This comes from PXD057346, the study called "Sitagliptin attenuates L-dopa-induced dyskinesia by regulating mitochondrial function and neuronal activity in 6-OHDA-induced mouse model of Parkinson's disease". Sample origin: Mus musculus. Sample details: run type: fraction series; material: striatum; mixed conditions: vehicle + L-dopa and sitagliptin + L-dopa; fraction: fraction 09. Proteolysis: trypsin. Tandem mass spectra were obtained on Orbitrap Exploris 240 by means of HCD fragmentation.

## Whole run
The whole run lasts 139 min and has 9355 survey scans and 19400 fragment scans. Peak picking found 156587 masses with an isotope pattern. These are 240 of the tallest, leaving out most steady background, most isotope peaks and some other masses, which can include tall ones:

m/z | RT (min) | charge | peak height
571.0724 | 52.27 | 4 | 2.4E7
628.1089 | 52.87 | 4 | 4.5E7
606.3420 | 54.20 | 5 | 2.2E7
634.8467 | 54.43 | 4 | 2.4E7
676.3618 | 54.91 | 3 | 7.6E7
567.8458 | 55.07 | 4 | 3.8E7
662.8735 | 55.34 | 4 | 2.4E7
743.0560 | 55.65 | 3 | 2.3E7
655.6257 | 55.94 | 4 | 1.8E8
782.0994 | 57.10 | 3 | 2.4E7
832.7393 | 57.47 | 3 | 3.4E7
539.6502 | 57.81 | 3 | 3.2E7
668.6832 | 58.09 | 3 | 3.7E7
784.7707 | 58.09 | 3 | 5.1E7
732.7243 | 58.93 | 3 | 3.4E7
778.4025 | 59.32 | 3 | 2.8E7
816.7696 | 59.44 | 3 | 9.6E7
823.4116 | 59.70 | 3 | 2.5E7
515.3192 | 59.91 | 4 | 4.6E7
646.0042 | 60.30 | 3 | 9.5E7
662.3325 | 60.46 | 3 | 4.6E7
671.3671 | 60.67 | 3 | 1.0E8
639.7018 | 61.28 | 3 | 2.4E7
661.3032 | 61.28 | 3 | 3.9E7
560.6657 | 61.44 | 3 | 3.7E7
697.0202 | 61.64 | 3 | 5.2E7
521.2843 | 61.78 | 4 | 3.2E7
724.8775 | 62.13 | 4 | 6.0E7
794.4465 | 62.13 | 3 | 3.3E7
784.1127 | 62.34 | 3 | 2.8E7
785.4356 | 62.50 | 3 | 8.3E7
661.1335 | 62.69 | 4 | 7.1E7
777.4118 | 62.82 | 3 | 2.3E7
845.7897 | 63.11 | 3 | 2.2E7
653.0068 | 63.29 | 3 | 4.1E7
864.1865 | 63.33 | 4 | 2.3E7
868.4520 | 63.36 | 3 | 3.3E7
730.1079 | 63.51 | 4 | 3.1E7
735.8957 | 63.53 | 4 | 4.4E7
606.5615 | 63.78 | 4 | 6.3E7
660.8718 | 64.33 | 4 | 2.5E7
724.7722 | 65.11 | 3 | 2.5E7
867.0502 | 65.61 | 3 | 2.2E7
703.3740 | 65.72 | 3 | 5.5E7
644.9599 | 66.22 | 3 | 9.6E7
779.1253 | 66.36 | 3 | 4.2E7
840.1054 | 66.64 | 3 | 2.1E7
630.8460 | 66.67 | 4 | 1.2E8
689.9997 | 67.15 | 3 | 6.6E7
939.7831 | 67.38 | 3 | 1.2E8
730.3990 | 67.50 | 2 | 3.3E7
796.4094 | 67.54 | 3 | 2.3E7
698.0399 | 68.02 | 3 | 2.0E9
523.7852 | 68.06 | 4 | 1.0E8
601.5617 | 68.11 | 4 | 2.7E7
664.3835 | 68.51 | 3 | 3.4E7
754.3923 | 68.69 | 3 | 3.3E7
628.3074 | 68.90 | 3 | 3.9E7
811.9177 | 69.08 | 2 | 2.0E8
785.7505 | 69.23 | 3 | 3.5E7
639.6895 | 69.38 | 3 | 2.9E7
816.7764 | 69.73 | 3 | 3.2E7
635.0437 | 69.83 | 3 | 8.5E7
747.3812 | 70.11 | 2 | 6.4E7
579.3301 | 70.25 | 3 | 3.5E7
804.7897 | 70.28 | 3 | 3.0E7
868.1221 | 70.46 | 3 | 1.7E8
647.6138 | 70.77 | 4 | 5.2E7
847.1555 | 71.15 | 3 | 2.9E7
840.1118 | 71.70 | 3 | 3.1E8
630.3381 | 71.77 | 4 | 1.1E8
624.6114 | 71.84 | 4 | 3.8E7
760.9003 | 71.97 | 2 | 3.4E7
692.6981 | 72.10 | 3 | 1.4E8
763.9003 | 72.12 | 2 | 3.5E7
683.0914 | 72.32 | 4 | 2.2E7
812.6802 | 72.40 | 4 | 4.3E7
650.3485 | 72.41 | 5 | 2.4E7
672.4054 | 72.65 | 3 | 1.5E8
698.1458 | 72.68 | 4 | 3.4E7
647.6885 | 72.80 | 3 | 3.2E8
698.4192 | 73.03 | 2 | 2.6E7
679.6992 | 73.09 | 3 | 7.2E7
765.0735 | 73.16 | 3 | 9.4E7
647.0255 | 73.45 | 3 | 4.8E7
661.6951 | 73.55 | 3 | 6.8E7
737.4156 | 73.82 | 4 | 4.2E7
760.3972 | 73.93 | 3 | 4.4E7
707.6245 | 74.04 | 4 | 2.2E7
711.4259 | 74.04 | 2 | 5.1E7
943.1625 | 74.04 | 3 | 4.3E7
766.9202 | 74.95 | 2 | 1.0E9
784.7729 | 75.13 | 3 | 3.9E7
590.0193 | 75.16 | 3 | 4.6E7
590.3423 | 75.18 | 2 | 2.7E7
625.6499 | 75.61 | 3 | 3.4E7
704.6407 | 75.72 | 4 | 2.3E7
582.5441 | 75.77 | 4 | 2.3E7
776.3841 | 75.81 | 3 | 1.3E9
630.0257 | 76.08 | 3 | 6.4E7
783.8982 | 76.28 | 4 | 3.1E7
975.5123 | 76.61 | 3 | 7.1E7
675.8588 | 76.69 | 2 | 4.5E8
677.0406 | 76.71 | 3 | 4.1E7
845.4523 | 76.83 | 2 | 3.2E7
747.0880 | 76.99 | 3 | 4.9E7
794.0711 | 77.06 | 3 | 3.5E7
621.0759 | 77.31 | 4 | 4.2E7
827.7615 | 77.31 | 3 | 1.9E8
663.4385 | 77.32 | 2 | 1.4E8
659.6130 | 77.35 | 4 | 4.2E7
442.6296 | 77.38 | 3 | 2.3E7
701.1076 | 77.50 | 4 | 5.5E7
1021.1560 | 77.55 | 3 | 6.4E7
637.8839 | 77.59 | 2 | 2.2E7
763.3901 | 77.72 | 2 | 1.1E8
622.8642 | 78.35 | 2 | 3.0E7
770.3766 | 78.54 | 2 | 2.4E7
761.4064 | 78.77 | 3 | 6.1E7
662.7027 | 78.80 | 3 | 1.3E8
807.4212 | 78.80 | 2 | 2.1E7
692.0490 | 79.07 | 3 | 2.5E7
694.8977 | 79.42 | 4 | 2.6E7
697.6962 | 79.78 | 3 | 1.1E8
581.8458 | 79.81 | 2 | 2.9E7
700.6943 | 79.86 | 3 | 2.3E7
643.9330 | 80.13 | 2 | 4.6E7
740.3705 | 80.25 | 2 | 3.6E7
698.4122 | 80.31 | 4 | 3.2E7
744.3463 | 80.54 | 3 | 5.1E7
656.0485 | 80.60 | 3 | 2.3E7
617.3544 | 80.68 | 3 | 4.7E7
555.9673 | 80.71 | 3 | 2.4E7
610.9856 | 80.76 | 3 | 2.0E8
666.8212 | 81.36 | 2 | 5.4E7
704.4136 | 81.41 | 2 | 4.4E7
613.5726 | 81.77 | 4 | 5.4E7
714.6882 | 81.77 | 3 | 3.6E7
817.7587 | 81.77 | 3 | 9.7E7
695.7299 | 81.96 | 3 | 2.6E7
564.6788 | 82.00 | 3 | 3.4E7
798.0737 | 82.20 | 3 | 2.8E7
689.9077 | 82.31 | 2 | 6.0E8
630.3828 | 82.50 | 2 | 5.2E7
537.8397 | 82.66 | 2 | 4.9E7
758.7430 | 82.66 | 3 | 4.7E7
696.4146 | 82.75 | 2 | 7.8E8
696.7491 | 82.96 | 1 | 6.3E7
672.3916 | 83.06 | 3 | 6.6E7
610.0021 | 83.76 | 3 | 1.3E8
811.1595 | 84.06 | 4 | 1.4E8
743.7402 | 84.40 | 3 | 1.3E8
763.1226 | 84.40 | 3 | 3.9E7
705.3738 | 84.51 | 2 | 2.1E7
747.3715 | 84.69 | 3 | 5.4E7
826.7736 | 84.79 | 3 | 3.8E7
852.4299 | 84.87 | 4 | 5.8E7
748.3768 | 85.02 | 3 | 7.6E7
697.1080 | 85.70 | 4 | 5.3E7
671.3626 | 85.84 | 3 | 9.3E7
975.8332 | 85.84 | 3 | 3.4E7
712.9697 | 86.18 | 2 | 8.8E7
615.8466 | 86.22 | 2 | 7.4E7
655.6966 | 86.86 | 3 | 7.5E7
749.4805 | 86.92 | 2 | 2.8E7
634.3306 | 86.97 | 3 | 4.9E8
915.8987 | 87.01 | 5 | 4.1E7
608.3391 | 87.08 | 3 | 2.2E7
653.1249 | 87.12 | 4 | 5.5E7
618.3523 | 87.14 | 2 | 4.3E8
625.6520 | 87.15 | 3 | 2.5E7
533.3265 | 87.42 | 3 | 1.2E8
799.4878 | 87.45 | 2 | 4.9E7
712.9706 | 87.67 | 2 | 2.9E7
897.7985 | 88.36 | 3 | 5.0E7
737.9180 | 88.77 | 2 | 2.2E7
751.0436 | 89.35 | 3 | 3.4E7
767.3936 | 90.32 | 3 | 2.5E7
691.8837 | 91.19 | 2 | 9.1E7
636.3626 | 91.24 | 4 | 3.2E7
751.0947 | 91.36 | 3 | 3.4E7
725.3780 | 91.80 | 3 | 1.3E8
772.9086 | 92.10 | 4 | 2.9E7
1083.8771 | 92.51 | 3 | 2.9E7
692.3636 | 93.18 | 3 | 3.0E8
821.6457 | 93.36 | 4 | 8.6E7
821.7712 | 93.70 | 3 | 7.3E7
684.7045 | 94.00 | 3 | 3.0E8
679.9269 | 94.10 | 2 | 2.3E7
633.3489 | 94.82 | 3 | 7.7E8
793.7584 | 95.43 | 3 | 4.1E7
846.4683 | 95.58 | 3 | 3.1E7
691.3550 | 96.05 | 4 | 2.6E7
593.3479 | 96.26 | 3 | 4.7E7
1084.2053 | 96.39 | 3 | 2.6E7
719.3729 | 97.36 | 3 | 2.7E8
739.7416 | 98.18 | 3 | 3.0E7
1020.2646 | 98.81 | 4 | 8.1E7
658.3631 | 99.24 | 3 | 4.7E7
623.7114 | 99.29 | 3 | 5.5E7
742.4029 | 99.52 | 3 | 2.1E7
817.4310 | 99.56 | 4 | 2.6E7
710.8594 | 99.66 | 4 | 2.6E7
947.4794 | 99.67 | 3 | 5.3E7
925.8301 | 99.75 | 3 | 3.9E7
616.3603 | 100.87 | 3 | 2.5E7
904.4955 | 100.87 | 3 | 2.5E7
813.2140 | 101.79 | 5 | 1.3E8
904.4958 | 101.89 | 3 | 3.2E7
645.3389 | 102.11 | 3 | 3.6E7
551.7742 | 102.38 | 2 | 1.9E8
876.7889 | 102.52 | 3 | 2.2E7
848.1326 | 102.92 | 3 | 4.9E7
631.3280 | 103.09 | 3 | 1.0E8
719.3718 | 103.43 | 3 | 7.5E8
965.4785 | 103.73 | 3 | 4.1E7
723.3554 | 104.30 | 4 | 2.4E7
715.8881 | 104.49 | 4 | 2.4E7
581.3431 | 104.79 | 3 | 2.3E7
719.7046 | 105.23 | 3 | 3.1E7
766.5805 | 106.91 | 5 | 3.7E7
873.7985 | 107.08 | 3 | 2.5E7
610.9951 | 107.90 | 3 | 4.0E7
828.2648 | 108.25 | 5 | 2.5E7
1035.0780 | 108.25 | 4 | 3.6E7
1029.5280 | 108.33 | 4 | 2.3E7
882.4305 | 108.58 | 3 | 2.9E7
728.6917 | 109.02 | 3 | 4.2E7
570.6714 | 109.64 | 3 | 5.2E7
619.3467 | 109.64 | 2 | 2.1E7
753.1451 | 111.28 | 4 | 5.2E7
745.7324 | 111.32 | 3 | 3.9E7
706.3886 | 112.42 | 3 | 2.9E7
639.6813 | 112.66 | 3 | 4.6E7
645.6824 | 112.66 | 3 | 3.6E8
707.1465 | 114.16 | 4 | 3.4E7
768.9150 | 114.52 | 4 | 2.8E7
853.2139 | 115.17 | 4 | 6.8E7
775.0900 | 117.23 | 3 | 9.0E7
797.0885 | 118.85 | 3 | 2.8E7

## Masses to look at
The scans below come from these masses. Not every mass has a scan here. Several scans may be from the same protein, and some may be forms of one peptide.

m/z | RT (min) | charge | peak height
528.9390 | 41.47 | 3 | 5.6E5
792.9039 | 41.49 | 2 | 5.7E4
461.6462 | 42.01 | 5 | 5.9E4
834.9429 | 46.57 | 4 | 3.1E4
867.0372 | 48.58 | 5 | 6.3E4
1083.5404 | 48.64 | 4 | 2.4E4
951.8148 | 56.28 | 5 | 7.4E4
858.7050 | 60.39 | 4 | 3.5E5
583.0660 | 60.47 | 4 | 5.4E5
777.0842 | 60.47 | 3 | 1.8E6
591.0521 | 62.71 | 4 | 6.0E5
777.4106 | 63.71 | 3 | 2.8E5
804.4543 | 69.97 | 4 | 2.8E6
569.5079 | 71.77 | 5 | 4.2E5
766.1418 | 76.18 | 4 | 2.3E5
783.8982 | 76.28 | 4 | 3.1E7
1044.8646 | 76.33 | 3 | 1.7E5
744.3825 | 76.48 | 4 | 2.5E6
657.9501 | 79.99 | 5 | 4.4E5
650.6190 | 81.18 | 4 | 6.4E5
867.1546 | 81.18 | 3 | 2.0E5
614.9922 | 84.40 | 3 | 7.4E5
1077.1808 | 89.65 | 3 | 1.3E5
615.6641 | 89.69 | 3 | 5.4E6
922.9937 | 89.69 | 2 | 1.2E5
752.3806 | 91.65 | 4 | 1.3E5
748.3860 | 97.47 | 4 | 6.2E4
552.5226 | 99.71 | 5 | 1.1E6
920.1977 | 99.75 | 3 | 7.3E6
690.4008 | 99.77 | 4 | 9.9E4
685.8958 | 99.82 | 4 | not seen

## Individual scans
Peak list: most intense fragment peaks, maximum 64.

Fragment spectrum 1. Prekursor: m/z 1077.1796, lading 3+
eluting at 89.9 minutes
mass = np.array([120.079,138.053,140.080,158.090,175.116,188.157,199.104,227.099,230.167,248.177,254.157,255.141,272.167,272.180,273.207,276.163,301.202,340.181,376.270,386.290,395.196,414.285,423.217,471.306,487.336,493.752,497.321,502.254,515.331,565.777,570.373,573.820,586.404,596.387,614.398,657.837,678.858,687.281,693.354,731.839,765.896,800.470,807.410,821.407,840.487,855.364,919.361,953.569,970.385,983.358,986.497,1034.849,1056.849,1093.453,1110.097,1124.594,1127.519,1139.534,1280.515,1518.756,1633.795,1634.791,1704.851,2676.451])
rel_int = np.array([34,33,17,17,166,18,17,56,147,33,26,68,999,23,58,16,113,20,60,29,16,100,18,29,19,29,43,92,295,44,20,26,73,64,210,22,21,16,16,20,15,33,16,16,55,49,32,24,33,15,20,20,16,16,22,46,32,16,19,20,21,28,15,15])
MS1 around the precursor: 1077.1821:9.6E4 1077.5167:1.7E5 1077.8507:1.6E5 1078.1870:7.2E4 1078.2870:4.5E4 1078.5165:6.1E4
Leading candidate: [+229.1629]-ALTVPELTQQM[+15.9949]FDSK[+229.1629]N[+0.9840]MMAAC[+57.0215]DPR [35%]; or [+229.1629]-ALTVPELTQQ[+0.9840]M[+15.9949]FDSK[+229.1629]NMMAAC[+57.0215]DPR [15%]; or [+229.1629]-ALTVPELTQ[+0.9840]QM[+15.9949]FDSK[+229.1629]NMMAAC[+57.0215]DPR [15%]; or [+229.1629]-ALTVPELTQQMFDSK[+229.1629]NMM[+15.9949]AAC[+57.0215]DPR via the M+1 peak [10%]
Protein: Tubulin beta-2A chain (Tubb2a, Q7TMM9) (or a close relative), if the peptide is right
Annotated peaks, taking the likeliest candidate:
- 120.079: imm. F
- 158.090: y1-NH3
- 175.116: y1
- 199.104: internal PE-CO
- 227.099: internal PE
- 230.167: tag ion
- 254.157: y2-H2O
- 255.141: y2-NH3
- 272.167: y2
- 273.207: a1
- 301.202: b1
- 340.181: internal PEL
- 386.290: a2
- 414.285: b2
- 487.336: a3
- 497.321: b3-H2O
- 515.331: b3
- 586.404: a4
- 596.387: b4-H2O
- 614.398: b4
- 840.487: b6
- 953.569: b7

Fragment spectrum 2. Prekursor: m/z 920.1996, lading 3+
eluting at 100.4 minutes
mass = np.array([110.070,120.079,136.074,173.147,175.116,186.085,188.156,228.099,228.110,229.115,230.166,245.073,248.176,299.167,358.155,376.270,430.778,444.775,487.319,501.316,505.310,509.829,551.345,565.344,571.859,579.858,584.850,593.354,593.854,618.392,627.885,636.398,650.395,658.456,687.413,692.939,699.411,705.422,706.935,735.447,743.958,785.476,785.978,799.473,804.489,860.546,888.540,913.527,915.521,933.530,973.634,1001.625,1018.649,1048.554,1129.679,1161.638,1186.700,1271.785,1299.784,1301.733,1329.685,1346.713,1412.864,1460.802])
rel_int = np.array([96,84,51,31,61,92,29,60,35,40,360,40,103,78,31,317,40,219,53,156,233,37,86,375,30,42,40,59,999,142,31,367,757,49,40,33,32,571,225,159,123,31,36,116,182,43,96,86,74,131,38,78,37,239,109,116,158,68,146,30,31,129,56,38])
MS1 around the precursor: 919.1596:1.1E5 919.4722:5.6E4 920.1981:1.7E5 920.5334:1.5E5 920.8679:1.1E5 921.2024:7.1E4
Leading candidate: [+229.1629]-AK[+229.1629]TELQGLIGQLDEVSLEK[+229.1629] [99%]
Protein: BAG family molecular chaperone regulator 5 (Bag5, Q8CI32)
Annotated peaks:
- 186.085: internal QG
- 229.115: internal LD
- 230.166: tag ion
- 245.073: internal DE
- 299.167: internal LQG
- 358.155: internal LDE
- 376.270: y1
- 444.775: b4^2+
- 501.316: b5^2+
- 505.310: y2
- 565.344: b6^2+
- 584.850: b7-H2O^2+
- 593.854: b7^2+
- 618.392: y3
- 650.395: b8^2+
- 658.456: b2
- 687.413: y4-H2O
- 705.422: y4
- 706.935: b9^2+
- 735.447: b10^2+
- 799.473: b11^2+
- 804.489: y5
- 860.546: a4
- 888.540: b4
- 913.527: b13^2+
- 915.521: y6-H2O
- 933.530: y6
- 973.634: a5
- 1001.625: b5
- 1048.554: y7
- 1129.679: b6
- 1161.638: y8
- 1186.700: b7
- 1271.785: a8
- 1299.784: b8
- 1329.685: y10-NH3
- 1346.713: y10
- 1412.864: b9

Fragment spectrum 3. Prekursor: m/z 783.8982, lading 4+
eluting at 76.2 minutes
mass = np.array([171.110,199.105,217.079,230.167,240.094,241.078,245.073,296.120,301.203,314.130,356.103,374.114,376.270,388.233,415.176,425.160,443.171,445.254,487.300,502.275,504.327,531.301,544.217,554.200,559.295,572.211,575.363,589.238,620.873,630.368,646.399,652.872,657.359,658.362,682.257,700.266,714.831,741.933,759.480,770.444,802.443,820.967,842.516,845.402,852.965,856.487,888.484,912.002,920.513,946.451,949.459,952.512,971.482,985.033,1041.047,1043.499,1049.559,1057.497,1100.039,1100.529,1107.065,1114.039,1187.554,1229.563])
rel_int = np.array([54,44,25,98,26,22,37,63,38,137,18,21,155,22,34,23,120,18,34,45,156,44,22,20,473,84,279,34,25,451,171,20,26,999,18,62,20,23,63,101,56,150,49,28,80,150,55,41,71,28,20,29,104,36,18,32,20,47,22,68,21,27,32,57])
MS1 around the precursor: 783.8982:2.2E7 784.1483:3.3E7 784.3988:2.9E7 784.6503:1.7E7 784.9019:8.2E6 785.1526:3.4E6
Leading candidate: [+229.1629]-ASGGGVPTDEEQATGLEREIM[+15.9949]IAAQK[+229.1629] [99%]
Protein: Cytochrome c oxidase subunit 5B, mitochondrial (Cox5b, P19536)
Annotated peaks:
- 171.110: internal GL
- 199.105: internal PT
- 217.079: internal TD
- 230.167: tag ion
- 245.073: internal DE
- 296.120: internal PTD-H2O
- 301.203: b1
- 314.130: internal PTD
- 356.103: internal DEE-H2O
- 374.114: internal DEE
- 376.270: y1
- 388.233: b2
- 443.171: internal PTDE
- 445.254: b3
- 487.300: y2-NH3
- 502.275: b4
- 504.327: y2
- 531.301: a5
- 559.295: b5
- 572.211: internal PTDEE
- 575.363: y3
- 620.873: y9-CH4SO^2+
- 630.368: a6
- 646.399: y4
- 652.872: y9^2+
- 658.362: b6
- 700.266: internal PTDEEQ
- 759.480: y5
- 770.444: y12-CH4SO^2+
- 802.443: y12^2+
- 820.967: y13-CH4SO^2+
- 842.516: y6-CH4SO
- 852.965: y13^2+
- 856.487: y14-CH4SO^2+
- 888.484: y14^2+
- 920.513: y15-CH4SO^2+
- 952.512: y15^2+
- 971.482: b9
- 1057.497: b19^2+
- 1100.529: b10
- 1114.039: b20^2+
- 1187.554: b21^2+
- 1229.563: b11

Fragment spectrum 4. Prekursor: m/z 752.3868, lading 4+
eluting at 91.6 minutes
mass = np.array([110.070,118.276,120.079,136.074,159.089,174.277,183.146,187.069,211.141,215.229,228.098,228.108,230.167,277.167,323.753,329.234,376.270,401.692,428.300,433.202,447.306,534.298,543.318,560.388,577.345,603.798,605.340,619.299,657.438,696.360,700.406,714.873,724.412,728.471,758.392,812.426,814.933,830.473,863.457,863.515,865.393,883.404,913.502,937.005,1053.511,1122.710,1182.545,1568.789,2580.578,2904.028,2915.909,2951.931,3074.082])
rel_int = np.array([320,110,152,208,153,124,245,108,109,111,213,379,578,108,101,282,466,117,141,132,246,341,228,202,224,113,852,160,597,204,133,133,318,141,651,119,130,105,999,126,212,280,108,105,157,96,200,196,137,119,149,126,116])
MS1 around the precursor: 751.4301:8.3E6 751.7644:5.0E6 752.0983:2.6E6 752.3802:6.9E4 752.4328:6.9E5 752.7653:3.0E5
Leading candidate: [+229.1629]-QM[+15.9949]NYTIGEVPISFVDRVYGESK[+229.1629] [90%]
Protein: Dolichol-phosphate mannosyltransferase subunit 1 (Dpm1, O70152)
Annotated peaks:
- 120.079: imm. F
- 136.074: imm. Y
- 230.167: tag ion
- 376.270: y1
- 534.298: y7^2+
- 619.299: b3
- 714.873: y10^2+
- 758.392: y11^2+
- 812.426: y5
- 814.933: y12^2+
- 863.457: y13^2+
- 865.393: b5-H2O
- 883.404: b5
- 1053.511: b7
- 1182.545: b8

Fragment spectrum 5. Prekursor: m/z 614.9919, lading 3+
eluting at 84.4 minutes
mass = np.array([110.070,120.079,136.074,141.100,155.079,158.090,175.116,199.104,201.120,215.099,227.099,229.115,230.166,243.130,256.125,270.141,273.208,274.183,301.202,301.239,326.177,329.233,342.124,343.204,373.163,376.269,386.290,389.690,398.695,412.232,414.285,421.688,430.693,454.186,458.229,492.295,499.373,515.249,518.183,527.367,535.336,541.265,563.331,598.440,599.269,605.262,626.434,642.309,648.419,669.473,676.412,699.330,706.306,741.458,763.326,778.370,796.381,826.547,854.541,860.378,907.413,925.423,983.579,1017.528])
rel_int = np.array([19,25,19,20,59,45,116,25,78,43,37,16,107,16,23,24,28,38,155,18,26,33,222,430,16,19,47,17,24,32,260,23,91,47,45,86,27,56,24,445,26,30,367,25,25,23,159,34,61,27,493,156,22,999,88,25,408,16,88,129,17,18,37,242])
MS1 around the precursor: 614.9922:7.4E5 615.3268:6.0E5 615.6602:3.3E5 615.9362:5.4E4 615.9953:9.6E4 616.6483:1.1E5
Leading candidate: [+229.1629]-AILVDLEPGTM[+15.9949]DS[-18.0106]VR [90%]
Protein: Tubulin beta-2A chain (Tubb2a, Q7TMM9) (or a close relative)
Annotated peaks:
- 155.079: internal PG
- 158.090: y1-NH3
- 175.116: y1
- 199.104: internal EP-CO
- 201.120: internal DL-CO
- 215.099: internal VD
- 227.099: internal EP
- 229.115: internal DL
- 230.166: tag ion
- 243.130: internal LE
- 256.125: internal PGT
- 273.208: a1
- 274.183: y2
- 301.202: b1
- 326.177: y3-NH3
- 343.204: y3
- 373.163: y7-H2O^2+
- 386.290: a2
- 398.695: y8-CH4SO^2+
- 414.285: b2
- 421.688: y8-H2O^2+
- 430.693: y8^2+
- 458.229: y4
- 499.373: a3
- 518.183: internal PGTM[+15.9949]D
- 527.367: b3
- 541.265: y5-CH4SO
- 598.440: a4
- 605.262: y5
- 626.434: b4
- 642.309: y6-CH4SO
- 699.330: y7-CH4SO
- 706.306: y6
- 741.458: b5
- 763.326: y7
- 796.381: y8-CH4SO
- 826.547: a6
- 854.541: b6
- 860.378: y8
- 925.423: y9-CH4SO
- 983.579: b7

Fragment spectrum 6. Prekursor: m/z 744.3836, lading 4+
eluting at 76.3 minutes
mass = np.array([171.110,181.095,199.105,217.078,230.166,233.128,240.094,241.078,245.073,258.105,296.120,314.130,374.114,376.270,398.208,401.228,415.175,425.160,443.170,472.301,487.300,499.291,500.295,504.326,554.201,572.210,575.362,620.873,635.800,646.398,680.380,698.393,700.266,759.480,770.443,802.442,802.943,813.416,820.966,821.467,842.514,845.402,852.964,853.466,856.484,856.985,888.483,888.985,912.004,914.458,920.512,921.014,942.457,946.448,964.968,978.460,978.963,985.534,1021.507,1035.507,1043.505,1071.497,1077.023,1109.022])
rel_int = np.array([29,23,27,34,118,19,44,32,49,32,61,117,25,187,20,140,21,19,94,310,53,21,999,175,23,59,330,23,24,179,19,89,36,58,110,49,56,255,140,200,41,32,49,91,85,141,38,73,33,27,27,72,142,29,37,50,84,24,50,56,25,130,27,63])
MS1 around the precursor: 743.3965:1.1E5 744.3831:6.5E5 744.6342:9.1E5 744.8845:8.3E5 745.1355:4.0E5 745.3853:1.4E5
Relative to scan 3, the neutral mass is about 158.06 Da lighter. Shared peaks include that scan's y1, y2, y3, y4, y5, y12^2+, y13^2+ and y14^2+. Shifted by that mass: that scan's b5 to 401.228 (b3 here), b6 to 500.295 (b4 here), b9 to 813.416 (b7 here), b10 to 942.457 (b8 here), b11 to 1071.497 (b9 here).
Leading candidate: [+229.1629]-GGGVPTDEEQATGLEREIM[+15.9949]IAAQK[+229.1629] [99%]
Protein: Cytochrome c oxidase subunit 5B, mitochondrial (Cox5b, P19536)
Annotated peaks:
- 171.110: internal GL
- 181.095: internal PT-H2O
- 199.105: internal PT
- 217.078: internal TD
- 230.166: tag ion
- 240.094: internal EQ-H2O
- 245.073: internal DE
- 258.105: internal EQ
- 296.120: internal PTD-H2O
- 314.130: internal PTD
- 374.114: internal DEE
- 376.270: y1
- 401.228: b3
- 443.170: internal PTDE
- 472.301: a4
- 487.300: y2-NH3
- 500.295: b4
- 504.326: y2
- 572.210: internal PTDEE
- 575.362: y3
- 646.398: y4
- 680.380: b6-H2O
- 698.393: b6
- 700.266: internal PTDEEQ
- 759.480: y5
- 770.443: y12-CH4SO^2+
- 802.442: y12^2+
- 802.943: y12^2+ isotope
- 813.416: b7
- 820.966: y13-CH4SO^2+
- 821.467: y13-CH4SO^2+ isotope
- 842.514: y6-CH4SO
- 852.964: y13^2+
- 853.466: y13^2+ isotope
- 856.484: y14-CH4SO^2+
- 856.985: y14-CH4SO^2+ isotope
- 888.483: y14^2+
- 888.985: y14^2+ isotope
- 914.458: a8
- 942.457: b8
- 978.460: b17^2+
- 978.963: b17^2+ isotope
- 1043.505: a9
- 1071.497: b9

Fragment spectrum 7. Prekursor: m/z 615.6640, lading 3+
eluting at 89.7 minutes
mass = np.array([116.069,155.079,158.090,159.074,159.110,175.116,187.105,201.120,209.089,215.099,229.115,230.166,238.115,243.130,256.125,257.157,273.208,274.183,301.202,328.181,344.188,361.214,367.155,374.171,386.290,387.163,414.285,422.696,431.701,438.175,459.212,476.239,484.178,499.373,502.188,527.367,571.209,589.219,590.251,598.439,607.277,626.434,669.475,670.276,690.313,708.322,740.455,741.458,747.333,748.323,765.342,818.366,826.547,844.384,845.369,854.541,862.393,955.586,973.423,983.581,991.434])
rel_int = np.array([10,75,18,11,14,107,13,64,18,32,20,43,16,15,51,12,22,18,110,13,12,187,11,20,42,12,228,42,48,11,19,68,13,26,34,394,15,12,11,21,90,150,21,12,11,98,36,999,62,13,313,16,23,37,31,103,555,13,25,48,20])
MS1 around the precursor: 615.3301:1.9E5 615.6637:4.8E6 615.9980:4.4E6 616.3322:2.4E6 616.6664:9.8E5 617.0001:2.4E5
Relative to scan 5, the neutral mass is about 2.02 Da heavier. Shared peaks include that scan's b2, b3, b4, b5, b6, b7, y1 and y2. Shifted by that mass, divided by the ion's charge: that scan's y5 to 607.277, y6 to 708.322, y7 to 765.342, y8 to 862.393, y8^2+ to 431.701.
Leading candidate: [+229.1629]-AILVDLEPGTMDSVR [99%]
Protein: Tubulin beta-2A chain (Tubb2a, Q7TMM9) (or a close relative)
Annotated peaks:
- 155.079: internal PG
- 158.090: y1-NH3
- 159.074: internal GT
- 159.110: internal SV-CO
- 175.116: y1
- 187.105: internal SV
- 201.120: internal DL-CO
- 215.099: internal VD
- 229.115: internal DL
- 230.166: tag ion
- 238.115: internal PGT-H2O
- 243.130: internal LE
- 256.125: internal PGT
- 257.157: y2-NH3
- 273.208: a1
- 274.183: y2
- 301.202: b1
- 328.181: internal LVD
- 344.188: y3-NH3
- 361.214: y3
- 374.171: y7-H2O^2+
- 386.290: a2
- 387.163: internal PGTM
- 414.285: b2
- 422.696: y8-H2O^2+
- 431.701: y8^2+
- 459.212: y4-NH3
- 476.239: y4
- 499.373: a3
- 502.188: internal PGTMD
- 527.367: b3
- 589.219: internal PGTMDS
- 590.251: y5-NH3
- 598.439: a4
- 607.277: y5
- 626.434: b4
- 690.313: y6-H2O
- 708.322: y6
- 741.458: b5
- 747.333: y7-H2O
- 748.323: y7-NH3
- 765.342: y7
- 826.547: a6
- 844.384: y8-H2O
- 845.369: y8-NH3
- 854.541: b6
- 862.393: y8
- 955.586: a7
- 973.423: y9-H2O
- 983.581: b7
- 991.434: y9

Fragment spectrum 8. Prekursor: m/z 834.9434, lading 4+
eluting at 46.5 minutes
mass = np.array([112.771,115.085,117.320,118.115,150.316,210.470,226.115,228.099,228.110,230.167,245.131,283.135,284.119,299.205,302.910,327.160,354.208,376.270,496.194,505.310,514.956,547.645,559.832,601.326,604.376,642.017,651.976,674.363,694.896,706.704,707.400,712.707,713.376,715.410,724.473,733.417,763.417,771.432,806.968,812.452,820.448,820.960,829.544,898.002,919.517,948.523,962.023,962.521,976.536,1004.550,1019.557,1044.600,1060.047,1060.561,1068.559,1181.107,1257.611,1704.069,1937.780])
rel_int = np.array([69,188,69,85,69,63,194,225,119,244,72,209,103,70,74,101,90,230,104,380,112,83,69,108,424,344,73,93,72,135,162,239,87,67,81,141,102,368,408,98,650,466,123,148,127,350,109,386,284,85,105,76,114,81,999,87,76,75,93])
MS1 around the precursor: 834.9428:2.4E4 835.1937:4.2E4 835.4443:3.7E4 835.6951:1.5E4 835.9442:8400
Leading candidate: [+229.1629]-K[+229.1629]LEGNRQEQVPGEPDPQGVSEVEK[+229.1629] [99%]
Protein: Opioid growth factor receptor (Ogfr, Q99PG2)
Annotated peaks:
- 226.115: internal PQ
- 230.167: tag ion
- 283.135: internal PQG
- 284.119: internal PGE
- 376.270: y1
- 496.194: internal PGEPD
- 505.310: y2
- 547.645: b10^3+
- 601.326: y9^2+
- 604.376: y3
- 642.017: b13^3+
- 674.363: b14^3+
- 707.400: b8^2+
- 712.707: b15^3+
- 715.410: y4-H2O
- 733.417: y4
- 771.432: b9^2+
- 812.452: b10-NH3^2+
- 820.448: y5
- 820.960: b10^2+
- 829.544: b3
- 898.002: b12^2+
- 919.517: y6
- 962.521: b13^2+
- 976.536: y7
- 1060.047: b15-NH3^2+
- 1068.559: b15^2+
- 1181.107: b17^2+

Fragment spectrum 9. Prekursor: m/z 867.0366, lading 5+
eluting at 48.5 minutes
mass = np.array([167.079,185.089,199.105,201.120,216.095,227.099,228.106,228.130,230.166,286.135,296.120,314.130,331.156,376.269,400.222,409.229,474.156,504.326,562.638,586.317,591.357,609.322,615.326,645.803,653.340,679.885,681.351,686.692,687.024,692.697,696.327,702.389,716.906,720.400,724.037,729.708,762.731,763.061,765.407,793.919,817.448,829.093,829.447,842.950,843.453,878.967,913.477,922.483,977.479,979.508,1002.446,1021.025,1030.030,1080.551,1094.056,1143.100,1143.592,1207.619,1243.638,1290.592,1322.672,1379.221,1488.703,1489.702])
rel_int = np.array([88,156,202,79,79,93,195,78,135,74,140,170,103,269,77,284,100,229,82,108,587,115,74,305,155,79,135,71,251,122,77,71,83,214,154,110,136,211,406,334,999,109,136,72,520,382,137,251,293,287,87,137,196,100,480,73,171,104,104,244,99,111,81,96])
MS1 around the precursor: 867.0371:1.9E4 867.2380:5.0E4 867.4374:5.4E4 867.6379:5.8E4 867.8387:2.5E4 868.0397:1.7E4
Leading candidate: [+229.1629]-RK[+229.1629]VEEGAEGDGVASNTQVQASALSPTPSEC[+57.0215]PESQK[+229.1629] [99%]
Protein: Opioid growth factor receptor (Ogfr, Q99PG2)
Annotated peaks:
- 167.079: internal SP-H2O
- 185.089: internal SP
- 199.105: internal PT
- 201.120: internal LS
- 216.095: internal NT
- 227.099: internal PE
- 228.130: internal QV
- 230.166: tag ion
- 286.135: internal SPT
- 296.120: internal PSE-H2O
- 314.130: internal PSE
- 376.269: y1
- 400.222: y5-H2O^2+
- 409.229: y5^2+
- 474.156: internal PSEC[+57.0215]
- 504.326: y2
- 562.638: b12^3+
- 586.317: b13^3+
- 591.357: y3
- 615.326: b14^3+
- 645.803: y9^2+
- 653.340: b15^3+
- 687.024: b16^3+
- 696.327: y10^2+
- 702.389: y4-H2O
- 720.400: y4
- 729.708: b17^3+
- 762.731: b18^3+
- 763.061: b18^3+ isotope
- 765.407: b10^2+
- 793.919: b11^2+
- 817.448: y5
- 829.093: b20^3+
- 843.453: b12^2+
- 878.967: b13^2+
- 913.477: b14-H2O^2+
- 922.483: b14^2+
- 977.479: y6
- 979.508: b15^2+
- 1021.025: b16-H2O^2+
- 1030.030: b16^2+
- 1094.056: b17^2+
- 1143.592: b18^2+
- 1207.619: b19^2+
- 1290.592: y9
- 1488.703: y11
- 1489.702: y11 isotope

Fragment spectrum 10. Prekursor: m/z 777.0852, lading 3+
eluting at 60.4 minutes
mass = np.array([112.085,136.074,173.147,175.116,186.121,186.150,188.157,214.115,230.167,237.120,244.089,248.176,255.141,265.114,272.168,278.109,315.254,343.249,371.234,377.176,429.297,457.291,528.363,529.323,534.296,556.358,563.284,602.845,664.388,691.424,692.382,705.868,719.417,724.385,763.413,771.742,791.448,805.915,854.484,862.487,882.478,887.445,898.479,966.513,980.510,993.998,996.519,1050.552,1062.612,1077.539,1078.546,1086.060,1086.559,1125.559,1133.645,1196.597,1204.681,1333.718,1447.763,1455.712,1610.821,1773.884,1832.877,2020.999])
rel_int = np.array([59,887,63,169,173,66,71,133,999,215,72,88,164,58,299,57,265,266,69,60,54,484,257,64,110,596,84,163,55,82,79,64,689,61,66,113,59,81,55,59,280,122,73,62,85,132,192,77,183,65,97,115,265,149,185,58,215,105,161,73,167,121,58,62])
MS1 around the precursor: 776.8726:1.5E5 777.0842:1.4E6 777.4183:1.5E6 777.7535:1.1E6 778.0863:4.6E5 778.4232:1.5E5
Leading candidate: [+229.1629]-INVYYNEAAGNK[+229.1629]YVPR [99%]
Protein: Tubulin beta-2A chain (Tubb2a, Q7TMM9)
Annotated peaks:
- 112.085: imm. R-NH3
- 136.074: imm. Y
- 175.116: y1
- 186.121: y3^2+
- 214.115: internal NV
- 230.167: tag ion
- 244.089: internal NE
- 255.141: y2-NH3
- 272.168: y2
- 278.109: internal YN
- 315.254: a1
- 343.249: b1
- 371.234: y3
- 377.176: internal NVY
- 429.297: a2
- 457.291: b2
- 528.363: a3
- 529.323: internal GNK[+229.1629]
- 534.296: y4
- 556.358: b3
- 602.845: y9^2+
- 691.424: a4
- 692.382: internal GNK[+229.1629]Y
- 719.417: b4
- 724.385: y11^2+
- 805.915: y12^2+
- 854.484: a5
- 882.478: b5
- 887.445: y13^2+
- 898.479: b12^2+
- 993.998: y15^2+
- 996.519: b6
- 1062.612: y7
- 1125.559: b7
- 1133.645: y8
- 1196.597: b8
- 1204.681: y9
- 1333.718: y10
- 1447.763: y11
- 1610.821: y12
- 1773.884: y13

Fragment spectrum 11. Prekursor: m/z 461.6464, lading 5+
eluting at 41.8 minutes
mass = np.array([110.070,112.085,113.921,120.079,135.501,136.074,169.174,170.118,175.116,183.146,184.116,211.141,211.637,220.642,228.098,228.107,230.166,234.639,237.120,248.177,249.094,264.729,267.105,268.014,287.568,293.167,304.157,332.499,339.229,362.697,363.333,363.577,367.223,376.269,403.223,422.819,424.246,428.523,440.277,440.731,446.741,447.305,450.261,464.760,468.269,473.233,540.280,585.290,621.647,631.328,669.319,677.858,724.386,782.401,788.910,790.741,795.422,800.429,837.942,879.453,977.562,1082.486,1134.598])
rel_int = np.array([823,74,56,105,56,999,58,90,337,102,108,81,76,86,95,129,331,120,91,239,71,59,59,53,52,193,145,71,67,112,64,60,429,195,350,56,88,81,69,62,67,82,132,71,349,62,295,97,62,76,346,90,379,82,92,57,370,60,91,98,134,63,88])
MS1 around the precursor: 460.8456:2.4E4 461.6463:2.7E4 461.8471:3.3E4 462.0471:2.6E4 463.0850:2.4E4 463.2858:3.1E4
Leading candidate: [+229.1629]-HTYPILREDAPLEHVER [99%]
Protein: Calsenilin (Kcnip3, Q9QXT8)
Annotated peaks:
- 110.070: imm. H
- 112.085: imm. R-NH3
- 136.074: imm. Y
- 175.116: y1
- 183.146: internal PI-CO
- 184.116: b1^2+
- 211.141: internal PI
- 230.166: tag ion
- 234.639: b2^2+
- 249.094: internal EH-H2O
- 267.105: internal EH
- 304.157: y2
- 339.229: a1
- 367.223: b1
- 403.223: y3
- 440.277: a2
- 450.261: b2-H2O
- 468.269: b2
- 540.280: y4
- 631.328: b3
- 669.319: y5
- 677.858: b9^2+
- 724.386: internal PILRED
- 782.401: y6
- 788.910: y13^2+
- 879.453: y7

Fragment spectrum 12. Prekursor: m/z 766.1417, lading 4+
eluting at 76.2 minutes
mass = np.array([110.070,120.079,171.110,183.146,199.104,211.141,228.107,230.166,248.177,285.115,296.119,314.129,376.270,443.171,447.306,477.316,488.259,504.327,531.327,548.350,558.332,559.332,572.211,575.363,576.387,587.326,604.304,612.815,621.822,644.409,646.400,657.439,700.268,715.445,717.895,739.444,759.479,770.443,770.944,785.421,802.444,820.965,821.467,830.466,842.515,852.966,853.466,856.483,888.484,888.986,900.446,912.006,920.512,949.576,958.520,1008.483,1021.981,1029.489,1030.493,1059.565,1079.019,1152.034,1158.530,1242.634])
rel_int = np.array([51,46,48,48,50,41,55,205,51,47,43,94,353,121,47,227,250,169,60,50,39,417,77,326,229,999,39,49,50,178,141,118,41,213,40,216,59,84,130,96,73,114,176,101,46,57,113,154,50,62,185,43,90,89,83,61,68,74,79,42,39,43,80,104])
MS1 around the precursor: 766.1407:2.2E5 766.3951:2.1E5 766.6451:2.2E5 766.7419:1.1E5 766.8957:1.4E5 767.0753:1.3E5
Compared with scan 3, the neutral mass is about 71.03 Da lighter. The peaks in common include that scan's y1, y2, y3, y4, y5, y12^2+, y13^2+ and y14^2+. Moved by the same mass: that scan's b5 to 488.259 (b4 here), b6 to 587.326 (b5 here), b9 to 900.446 (b8 here), b10 to 1029.489 (b9 here), b11 to 1158.530 (b10 here).
Leading candidate: [+229.1629]-SGGGVPTDEEQATGLEREIM[+15.9949]IAAQK[+229.1629] [99%]
Protein: Cytochrome c oxidase subunit 5B, mitochondrial (Cox5b, P19536)
Annotated peaks:
- 230.166: tag ion
- 296.119: internal PTD-H2O
- 314.129: internal PTD
- 376.270: y1
- 443.171: internal PTDE
- 488.259: b4
- 504.327: y2
- 558.332: y3-NH3
- 559.332: a5
- 572.211: internal PTDEE
- 575.363: y3
- 587.326: b5
- 646.400: y4
- 700.268: internal PTDEEQ
- 759.479: y5
- 770.443: y12-CH4SO^2+
- 770.944: y12-CH4SO^2+ isotope
- 785.421: b7
- 802.444: y12^2+
- 820.965: y13-CH4SO^2+
- 821.467: y13-CH4SO^2+ isotope
- 842.515: y6-CH4SO
- 852.966: y13^2+
- 853.466: y13^2+ isotope
- 856.483: y14-CH4SO^2+
- 888.484: y14^2+
- 888.986: y14^2+ isotope
- 900.446: b8
- 1021.981: b18^2+
- 1029.489: b9
- 1030.493: b9 isotope
- 1152.034: b20^2+
- 1158.530: b10

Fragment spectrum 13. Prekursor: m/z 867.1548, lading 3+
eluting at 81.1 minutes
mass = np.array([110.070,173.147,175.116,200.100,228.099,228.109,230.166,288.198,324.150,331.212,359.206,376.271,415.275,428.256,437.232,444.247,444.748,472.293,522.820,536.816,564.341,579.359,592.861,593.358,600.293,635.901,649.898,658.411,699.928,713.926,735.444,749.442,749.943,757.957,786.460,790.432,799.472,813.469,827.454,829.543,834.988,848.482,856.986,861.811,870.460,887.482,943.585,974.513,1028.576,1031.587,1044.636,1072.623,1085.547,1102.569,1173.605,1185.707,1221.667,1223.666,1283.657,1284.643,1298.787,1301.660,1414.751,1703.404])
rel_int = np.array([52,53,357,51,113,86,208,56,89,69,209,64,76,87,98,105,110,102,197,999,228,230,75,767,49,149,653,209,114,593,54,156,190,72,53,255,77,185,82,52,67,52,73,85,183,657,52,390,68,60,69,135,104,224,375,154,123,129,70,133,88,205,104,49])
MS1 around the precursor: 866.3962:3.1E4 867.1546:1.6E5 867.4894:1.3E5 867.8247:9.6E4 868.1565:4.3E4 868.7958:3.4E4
Leading candidate: [+229.1629]-EIK[+229.1629]NELLQAQSPPELYLR [99%]
Protein: BAG family molecular chaperone regulator 5 (Bag5, Q8CI32)
Annotated peaks:
- 175.116: y1
- 200.100: internal QA
- 230.166: tag ion
- 288.198: y2
- 324.150: internal PPE
- 331.212: a1
- 359.206: b1
- 415.275: b3^2+
- 437.232: internal PPEL
- 444.247: y7^2+
- 444.748: y7^2+ isotope
- 472.293: b2
- 536.816: b5^2+
- 564.341: y4
- 593.358: b6^2+
- 600.293: internal PPELY
- 649.898: b7^2+
- 713.926: b8^2+
- 749.442: b9^2+
- 749.943: b9^2+ isotope
- 790.432: y6
- 813.469: b10^2+
- 829.543: b3
- 848.482: b11-NH3^2+
- 856.986: b11^2+
- 870.460: y7-NH3
- 887.482: y7
- 943.585: b4
- 974.513: y8
- 1072.623: b5
- 1085.547: y9-NH3
- 1102.569: y9
- 1173.605: y10
- 1185.707: b6
- 1283.657: y11-H2O
- 1284.643: y11-NH3
- 1298.787: b7
- 1301.660: y11
- 1414.751: y12

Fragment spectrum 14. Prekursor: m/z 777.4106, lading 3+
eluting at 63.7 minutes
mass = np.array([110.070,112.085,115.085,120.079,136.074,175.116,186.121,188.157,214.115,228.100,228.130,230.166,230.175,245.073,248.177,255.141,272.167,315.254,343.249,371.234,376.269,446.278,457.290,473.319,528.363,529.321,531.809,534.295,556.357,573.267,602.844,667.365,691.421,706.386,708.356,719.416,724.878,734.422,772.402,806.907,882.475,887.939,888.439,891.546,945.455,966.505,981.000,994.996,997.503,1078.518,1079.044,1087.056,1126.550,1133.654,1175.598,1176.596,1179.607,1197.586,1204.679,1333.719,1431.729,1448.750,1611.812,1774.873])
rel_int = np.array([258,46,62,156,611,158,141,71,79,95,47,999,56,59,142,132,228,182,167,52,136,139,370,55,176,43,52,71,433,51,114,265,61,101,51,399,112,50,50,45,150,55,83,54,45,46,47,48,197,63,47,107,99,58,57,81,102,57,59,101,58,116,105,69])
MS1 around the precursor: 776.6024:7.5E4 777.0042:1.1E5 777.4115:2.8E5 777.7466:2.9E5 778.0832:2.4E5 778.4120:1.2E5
Against scan 10, the neutral mass is about 0.98 Da heavier. Shared peaks include scan 10's y2, y3, y3^2+, y4, y8, y9, y9^2+ and y10. Moved by the same mass, divided by the ion's charge: that scan's b6 to 997.503, b7 to 1126.550, b8 to 1197.586, y11 to 1448.750, y11^2+ to 724.878.
Leading candidate: [+229.1629]-INVYYN[+0.9840]EAAGNK[+229.1629]YVPR [99%]
Protein: Tubulin beta-2A chain (Tubb2a, Q7TMM9)
Annotated peaks:
- 112.085: imm. R-NH3
- 136.074: imm. Y
- 175.116: y1
- 186.121: y3^2+
- 214.115: internal NV
- 230.166: tag ion
- 245.073: internal N[+0.9840]E
- 255.141: y2-NH3
- 272.167: y2
- 315.254: a1
- 343.249: b1
- 371.234: y3
- 446.278: y5^2+
- 457.290: b2
- 528.363: a3
- 529.321: internal GNK[+229.1629]
- 531.809: y7^2+
- 534.295: y4
- 556.357: b3
- 602.844: y9^2+
- 667.365: y10^2+
- 691.421: a4
- 719.416: b4
- 724.878: y11^2+
- 882.475: b5
- 887.939: y13^2+
- 888.439: y13^2+ isotope
- 891.546: y5
- 997.503: b6
- 1126.550: b7
- 1133.654: y8
- 1197.586: b8
- 1204.679: y9
- 1333.719: y10
- 1431.729: y11-NH3
- 1448.750: y11
- 1611.812: y12
- 1774.873: y13

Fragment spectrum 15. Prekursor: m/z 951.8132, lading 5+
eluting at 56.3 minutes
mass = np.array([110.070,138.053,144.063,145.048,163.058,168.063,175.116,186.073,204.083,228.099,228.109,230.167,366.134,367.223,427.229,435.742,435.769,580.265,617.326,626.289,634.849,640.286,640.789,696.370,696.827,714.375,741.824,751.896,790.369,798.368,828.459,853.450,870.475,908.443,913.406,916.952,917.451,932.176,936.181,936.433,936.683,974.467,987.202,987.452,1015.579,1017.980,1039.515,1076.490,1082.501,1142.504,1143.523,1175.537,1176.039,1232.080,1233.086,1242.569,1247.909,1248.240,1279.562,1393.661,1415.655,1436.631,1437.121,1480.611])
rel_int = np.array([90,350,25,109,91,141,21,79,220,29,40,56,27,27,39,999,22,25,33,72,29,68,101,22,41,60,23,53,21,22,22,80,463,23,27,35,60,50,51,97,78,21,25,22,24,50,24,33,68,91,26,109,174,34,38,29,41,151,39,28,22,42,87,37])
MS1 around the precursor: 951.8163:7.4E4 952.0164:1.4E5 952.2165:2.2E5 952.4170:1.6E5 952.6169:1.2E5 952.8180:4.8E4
Leading candidate: unknown

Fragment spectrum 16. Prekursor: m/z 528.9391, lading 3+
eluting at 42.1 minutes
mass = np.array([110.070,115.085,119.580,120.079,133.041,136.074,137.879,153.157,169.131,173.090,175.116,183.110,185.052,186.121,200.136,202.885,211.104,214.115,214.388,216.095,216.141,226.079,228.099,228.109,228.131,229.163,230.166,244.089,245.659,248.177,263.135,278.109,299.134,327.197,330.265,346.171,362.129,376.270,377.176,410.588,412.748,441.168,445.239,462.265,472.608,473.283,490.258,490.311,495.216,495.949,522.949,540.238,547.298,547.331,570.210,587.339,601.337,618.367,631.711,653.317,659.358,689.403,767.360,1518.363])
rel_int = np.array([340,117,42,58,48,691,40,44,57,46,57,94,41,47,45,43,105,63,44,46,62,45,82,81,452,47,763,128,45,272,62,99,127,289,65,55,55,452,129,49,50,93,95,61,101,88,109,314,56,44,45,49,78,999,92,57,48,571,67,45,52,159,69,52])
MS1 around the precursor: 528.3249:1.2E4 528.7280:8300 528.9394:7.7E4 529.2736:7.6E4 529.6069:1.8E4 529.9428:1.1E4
Leading candidate: INVYYNEAAGNK[+229.1629] [99%]
Protein: Tubulin beta-2A chain (Tubb2a, Q7TMM9)
Annotated peaks:
- 136.074: imm. Y
- 186.121: internal NV-CO
- 200.136: a2
- 211.104: b2-NH3
- 214.115: internal NV
- 216.095: internal NE-CO
- 226.079: internal NE-H2O
- 228.131: b2
- 230.166: tag ion
- 244.089: internal NE
- 245.659: y2^2+
- 263.135: internal VY
- 278.109: internal YN
- 327.197: b3
- 376.270: y1
- 377.176: internal NVY
- 441.168: internal YYN
- 462.265: a4
- 473.283: y2-NH3
- 490.258: b4
- 490.311: y2
- 540.238: internal NVYY
- 547.331: y3
- 570.210: internal YYNE
- 601.337: y4-NH3
- 618.367: y4
- 653.317: b5
- 689.403: y5
- 767.360: b6

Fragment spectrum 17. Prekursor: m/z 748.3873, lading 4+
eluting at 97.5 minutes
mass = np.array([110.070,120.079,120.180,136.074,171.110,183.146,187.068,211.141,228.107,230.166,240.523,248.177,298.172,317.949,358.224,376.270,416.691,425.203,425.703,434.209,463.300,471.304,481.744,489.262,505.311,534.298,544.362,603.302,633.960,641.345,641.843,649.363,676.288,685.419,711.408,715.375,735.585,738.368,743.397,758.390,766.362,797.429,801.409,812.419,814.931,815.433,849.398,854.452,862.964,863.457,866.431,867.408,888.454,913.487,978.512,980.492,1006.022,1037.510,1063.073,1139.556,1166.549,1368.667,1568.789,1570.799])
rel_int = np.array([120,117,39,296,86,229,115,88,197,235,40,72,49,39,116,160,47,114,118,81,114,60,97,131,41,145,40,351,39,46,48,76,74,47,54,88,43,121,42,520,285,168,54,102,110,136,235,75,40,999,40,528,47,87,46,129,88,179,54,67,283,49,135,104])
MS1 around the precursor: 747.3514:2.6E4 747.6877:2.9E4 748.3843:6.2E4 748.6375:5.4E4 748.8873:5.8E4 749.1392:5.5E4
Against scan 4, the neutral mass is about 16.00 Da lighter. Recurring here: that scan's y1, y5, y7^2+, y11^2+, y12^2+ and y13^2+. Shifted by that mass: scan 4's b3 to 603.302, b5 to 867.408, b7 to 1037.510, b8 to 1166.549.
Leading candidate: [+229.1629]-QMNYTIGEVPISFVDRVYGESK[+229.1629] [99%]
Protein: Dolichol-phosphate mannosyltransferase subunit 1 (Dpm1, O70152)
Annotated peaks:
- 120.079: imm. F
- 136.074: imm. Y
- 171.110: internal IG
- 183.146: internal PI-CO
- 187.068: internal GE
- 211.141: internal PI
- 230.166: tag ion
- 298.172: internal PIS
- 358.224: b1
- 376.270: y1
- 463.300: y2
- 489.262: b2
- 534.298: y7^2+
- 603.302: b3
- 641.345: y9^2+
- 641.843: y9^2+ isotope
- 649.363: y4
- 738.368: a4
- 758.390: y11^2+
- 766.362: b4
- 812.419: y5
- 814.931: y12^2+
- 815.433: y12^2+ isotope
- 849.398: b5-H2O
- 854.452: y13-H2O^2+
- 863.457: y13^2+
- 867.408: b5
- 980.492: b6
- 1006.022: y16^2+
- 1037.510: b7
- 1166.549: b8

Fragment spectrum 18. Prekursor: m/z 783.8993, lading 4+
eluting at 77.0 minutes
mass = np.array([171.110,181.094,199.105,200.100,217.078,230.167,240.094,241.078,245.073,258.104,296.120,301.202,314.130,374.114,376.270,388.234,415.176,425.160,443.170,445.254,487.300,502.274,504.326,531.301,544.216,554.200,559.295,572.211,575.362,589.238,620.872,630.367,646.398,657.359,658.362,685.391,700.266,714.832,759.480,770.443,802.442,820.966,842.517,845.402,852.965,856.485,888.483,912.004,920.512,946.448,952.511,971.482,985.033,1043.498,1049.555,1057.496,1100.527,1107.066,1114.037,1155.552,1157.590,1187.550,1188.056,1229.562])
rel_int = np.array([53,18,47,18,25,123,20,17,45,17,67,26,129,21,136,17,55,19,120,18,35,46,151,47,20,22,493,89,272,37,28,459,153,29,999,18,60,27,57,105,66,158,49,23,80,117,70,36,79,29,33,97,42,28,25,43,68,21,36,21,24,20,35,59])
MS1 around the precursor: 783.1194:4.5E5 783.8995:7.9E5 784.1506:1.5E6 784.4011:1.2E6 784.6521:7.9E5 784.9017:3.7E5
Same precursor as scan 3. Shared peaks include that scan's y2, y3, y4, y5, y12^2+, y13^2+, y14^2+ and y15^2+.
Leading candidate: [+229.1629]-ASGGGVPTDEEQATGLEREIM[+15.9949]IAAQK[+229.1629] [99%]
Protein: Cytochrome c oxidase subunit 5B, mitochondrial (Cox5b, P19536)
Annotated peaks:
- 171.110: internal GL
- 181.094: internal PT-H2O
- 199.105: internal PT
- 200.100: internal QA
- 217.078: internal TD
- 230.167: tag ion
- 240.094: internal EQ-H2O
- 245.073: internal DE
- 258.104: internal EQ
- 296.120: internal PTD-H2O
- 301.202: b1
- 314.130: internal PTD
- 374.114: internal DEE
- 376.270: y1
- 388.234: b2
- 443.170: internal PTDE
- 445.254: b3
- 487.300: y2-NH3
- 502.274: b4
- 504.326: y2
- 531.301: a5
- 559.295: b5
- 572.211: internal PTDEE
- 575.362: y3
- 630.367: a6
- 646.398: y4
- 658.362: b6
- 700.266: internal PTDEEQ
- 759.480: y5
- 770.443: y12-CH4SO^2+
- 802.442: y12^2+
- 820.966: y13-CH4SO^2+
- 842.517: y6-CH4SO
- 852.965: y13^2+
- 856.485: y14-CH4SO^2+
- 888.483: y14^2+
- 920.512: y15-CH4SO^2+
- 952.511: y15^2+
- 971.482: b9
- 1057.496: b19^2+
- 1100.527: b10
- 1114.037: b20^2+
- 1187.550: b21^2+
- 1188.056: b21^2+ isotope
- 1229.562: b11

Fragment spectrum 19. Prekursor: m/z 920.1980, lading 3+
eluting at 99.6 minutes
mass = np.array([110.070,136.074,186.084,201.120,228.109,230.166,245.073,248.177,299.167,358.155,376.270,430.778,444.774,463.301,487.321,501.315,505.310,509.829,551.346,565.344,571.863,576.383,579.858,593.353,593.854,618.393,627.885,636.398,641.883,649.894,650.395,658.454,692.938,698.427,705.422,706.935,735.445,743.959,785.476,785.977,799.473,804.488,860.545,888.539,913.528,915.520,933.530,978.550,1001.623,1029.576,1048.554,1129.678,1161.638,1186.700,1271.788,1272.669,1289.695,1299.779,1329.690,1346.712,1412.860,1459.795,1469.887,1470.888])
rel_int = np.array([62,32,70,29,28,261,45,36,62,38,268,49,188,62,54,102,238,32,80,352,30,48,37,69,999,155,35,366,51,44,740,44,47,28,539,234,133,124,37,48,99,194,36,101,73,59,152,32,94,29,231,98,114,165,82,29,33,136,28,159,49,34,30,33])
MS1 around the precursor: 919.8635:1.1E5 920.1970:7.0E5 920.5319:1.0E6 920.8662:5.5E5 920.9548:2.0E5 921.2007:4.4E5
The same precursor as scan 2. The peaks in common include that scan's y2, y3, y4, y5, y6, y7, y8 and y10.
Leading candidate: [+229.1629]-AK[+229.1629]TELQGLIGQLDEVSLEK[+229.1629] [99%]
Protein: BAG family molecular chaperone regulator 5 (Bag5, Q8CI32)
Annotated peaks:
- 186.084: internal QG
- 201.120: internal SL
- 230.166: tag ion
- 245.073: internal DE
- 299.167: internal LQG
- 358.155: internal LDE
- 376.270: y1
- 444.774: b4^2+
- 501.315: b5^2+
- 505.310: y2
- 565.344: b6^2+
- 593.854: b7^2+
- 618.393: y3
- 641.883: b8-NH3^2+
- 650.395: b8^2+
- 658.454: b2
- 698.427: b9-NH3^2+
- 705.422: y4
- 706.935: b9^2+
- 735.445: b10^2+
- 799.473: b11^2+
- 804.488: y5
- 860.545: a4
- 888.539: b4
- 913.528: b13^2+
- 915.520: y6-H2O
- 933.530: y6
- 1001.623: b5
- 1048.554: y7
- 1129.678: b6
- 1161.638: y8
- 1186.700: b7
- 1271.788: a8
- 1272.669: y9-NH3
- 1289.695: y9
- 1299.779: b8
- 1329.690: y10-NH3
- 1346.712: y10
- 1412.860: b9
- 1459.795: y11
- 1469.887: b10
- 1470.888: b10 isotope

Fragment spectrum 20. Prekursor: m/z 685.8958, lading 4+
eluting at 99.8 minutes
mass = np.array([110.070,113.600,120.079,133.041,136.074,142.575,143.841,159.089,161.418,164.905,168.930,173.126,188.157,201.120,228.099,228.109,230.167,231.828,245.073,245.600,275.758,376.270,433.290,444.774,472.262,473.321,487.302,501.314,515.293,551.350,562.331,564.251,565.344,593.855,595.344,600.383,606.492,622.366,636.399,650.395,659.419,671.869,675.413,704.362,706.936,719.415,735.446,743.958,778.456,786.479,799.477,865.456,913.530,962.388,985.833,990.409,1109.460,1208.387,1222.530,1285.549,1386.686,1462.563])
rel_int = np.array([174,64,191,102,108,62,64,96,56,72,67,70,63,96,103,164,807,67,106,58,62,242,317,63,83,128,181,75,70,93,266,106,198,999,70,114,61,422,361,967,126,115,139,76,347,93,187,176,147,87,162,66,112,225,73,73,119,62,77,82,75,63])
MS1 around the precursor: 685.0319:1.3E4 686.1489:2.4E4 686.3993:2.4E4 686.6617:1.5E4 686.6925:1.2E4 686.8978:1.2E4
Against scan 19, the neutral mass is about 18.02 Da lighter. Recurring here: scan 19's b6^2+, b7^2+, b8^2+, b9^2+, b10^2+, b11^2+, b13^2+ and y1. Shifted by that mass: that scan's y2 to 487.302, y3 to 600.383, y5 to 786.479.
Leading candidate: [+229.1629]-AK[+229.1629]TELQGLIGQLDEVSLE[-18.0106]K[+229.1629] [85%]; or [+229.1629]-AK[+229.1629]TELQGLIGQLDEVS[-18.0106]LEK[+229.1629] [5%]
Protein: BAG family molecular chaperone regulator 5 (Bag5, Q8CI32)
Annotated peaks, taking the likeliest candidate:
- 230.167: tag ion
- 376.270: y1
- 444.774: b4^2+
- 487.302: y2
- 501.314: b5^2+
- 565.344: b6^2+
- 593.855: b7^2+
- 600.383: y3
- 650.395: b8^2+
- 706.936: b9^2+
- 735.446: b10^2+
- 786.479: y5
- 799.477: b11^2+
- 913.530: b13^2+

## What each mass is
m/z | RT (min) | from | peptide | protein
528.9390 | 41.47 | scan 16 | INVYYNEAAGNK[+229.1629] | Tubb2a
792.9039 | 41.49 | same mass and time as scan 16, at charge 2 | INVYYNEAAGNK[+229.1629] | Tubb2a
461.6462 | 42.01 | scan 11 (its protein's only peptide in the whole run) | [+229.1629]-HTYPILREDAPLEHVER | Kcnip3 (rests on one peptide)
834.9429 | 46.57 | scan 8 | [+229.1629]-K[+229.1629]LEGNRQEQVPGEPDPQGVSEVEK[+229.1629] | Ogfr
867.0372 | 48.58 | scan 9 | [+229.1629]-RK[+229.1629]VEEGAEGDGVASNTQVQASALSPTPSEC[+57.0215]PESQK[+229.1629] | Ogfr
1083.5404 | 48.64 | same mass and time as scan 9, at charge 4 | [+229.1629]-RK[+229.1629]VEEGAEGDGVASNTQVQASALSPTPSEC[+57.0215]PESQK[+229.1629] | Ogfr
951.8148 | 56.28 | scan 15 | unlabelled | -
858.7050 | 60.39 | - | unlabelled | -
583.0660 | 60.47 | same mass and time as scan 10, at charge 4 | [+229.1629]-INVYYNEAAGNK[+229.1629]YVPR | Tubb2a
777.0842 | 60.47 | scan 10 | [+229.1629]-INVYYNEAAGNK[+229.1629]YVPR | Tubb2a
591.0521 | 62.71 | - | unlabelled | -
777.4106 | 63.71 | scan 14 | [+229.1629]-INVYYN[+0.9840]EAAGNK[+229.1629]YVPR | Tubb2a
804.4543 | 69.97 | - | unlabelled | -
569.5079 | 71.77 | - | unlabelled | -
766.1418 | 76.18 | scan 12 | [+229.1629]-SGGGVPTDEEQATGLEREIM[+15.9949]IAAQK[+229.1629] | Cox5b
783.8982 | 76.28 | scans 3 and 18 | [+229.1629]-ASGGGVPTDEEQATGLEREIM[+15.9949]IAAQK[+229.1629] | Cox5b
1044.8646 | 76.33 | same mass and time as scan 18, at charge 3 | [+229.1629]-ASGGGVPTDEEQATGLEREIM[+15.9949]IAAQK[+229.1629] | Cox5b
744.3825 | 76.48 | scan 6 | [+229.1629]-GGGVPTDEEQATGLEREIM[+15.9949]IAAQK[+229.1629] | Cox5b
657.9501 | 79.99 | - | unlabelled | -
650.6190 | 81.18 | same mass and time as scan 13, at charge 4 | [+229.1629]-EIK[+229.1629]NELLQAQSPPELYLR | Bag5
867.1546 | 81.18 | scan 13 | [+229.1629]-EIK[+229.1629]NELLQAQSPPELYLR | Bag5
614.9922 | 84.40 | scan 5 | [+229.1629]-AILVDLEPGTM[+15.9949]DS[-18.0106]VR | Tubb2a (or a close relative)
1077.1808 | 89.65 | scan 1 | [+229.1629]-ALTVPELTQQM[+15.9949]FDSK[+229.1629]N[+0.9840]MMAAC[+57.0215]DPR (only a guess) | Tubb2a (or a close relative), if the peptide is right
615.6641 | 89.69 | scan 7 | [+229.1629]-AILVDLEPGTMDSVR | Tubb2a (or a close relative)
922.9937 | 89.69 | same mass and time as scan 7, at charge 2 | [+229.1629]-AILVDLEPGTMDSVR | Tubb2a (or a close relative)
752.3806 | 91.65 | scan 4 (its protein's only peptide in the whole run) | [+229.1629]-QM[+15.9949]NYTIGEVPISFVDRVYGESK[+229.1629] | Dpm1 (rests on one peptide)
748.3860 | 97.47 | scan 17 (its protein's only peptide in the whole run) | [+229.1629]-QMNYTIGEVPISFVDRVYGESK[+229.1629] | Dpm1 (rests on one peptide)
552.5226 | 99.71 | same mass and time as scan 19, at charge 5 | [+229.1629]-AK[+229.1629]TELQGLIGQLDEVSLEK[+229.1629] | Bag5
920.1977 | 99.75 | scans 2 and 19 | [+229.1629]-AK[+229.1629]TELQGLIGQLDEVSLEK[+229.1629] | Bag5
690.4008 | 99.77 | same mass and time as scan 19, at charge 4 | [+229.1629]-AK[+229.1629]TELQGLIGQLDEVSLEK[+229.1629] | Bag5
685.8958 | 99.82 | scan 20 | [+229.1629]-AK[+229.1629]TELQGLIGQLDEVSLE[-18.0106]K[+229.1629] (site uncertain) | Bag5

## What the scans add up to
- Scans 2, 13, 19 and 20: 2 peptides of BAG family molecular chaperone regulator 5 (Bag5, Q8CI32). These scans cover residues 288-324 of its 447 residues.
- Scans 3, 6, 12 and 18: 3 peptides of Cytochrome c oxidase subunit 5B, mitochondrial (Cox5b, P19536). These scans cover residues 31-56 of its 128 residues.
- Scans 5, 7, 10, 14 and 16: 3 peptides of Tubulin beta-2A chain (Tubb2a, Q7TMM9). These scans cover residues 47-77 of its 445 residues. 1 of the peptides could also come from a close relative. Scan 1 may belong here too.
- Scans 8 and 9: 2 peptides of Opioid growth factor receptor (Ogfr, Q99PG2). These scans cover residues 369-392 and 429-463 of its 633 residues.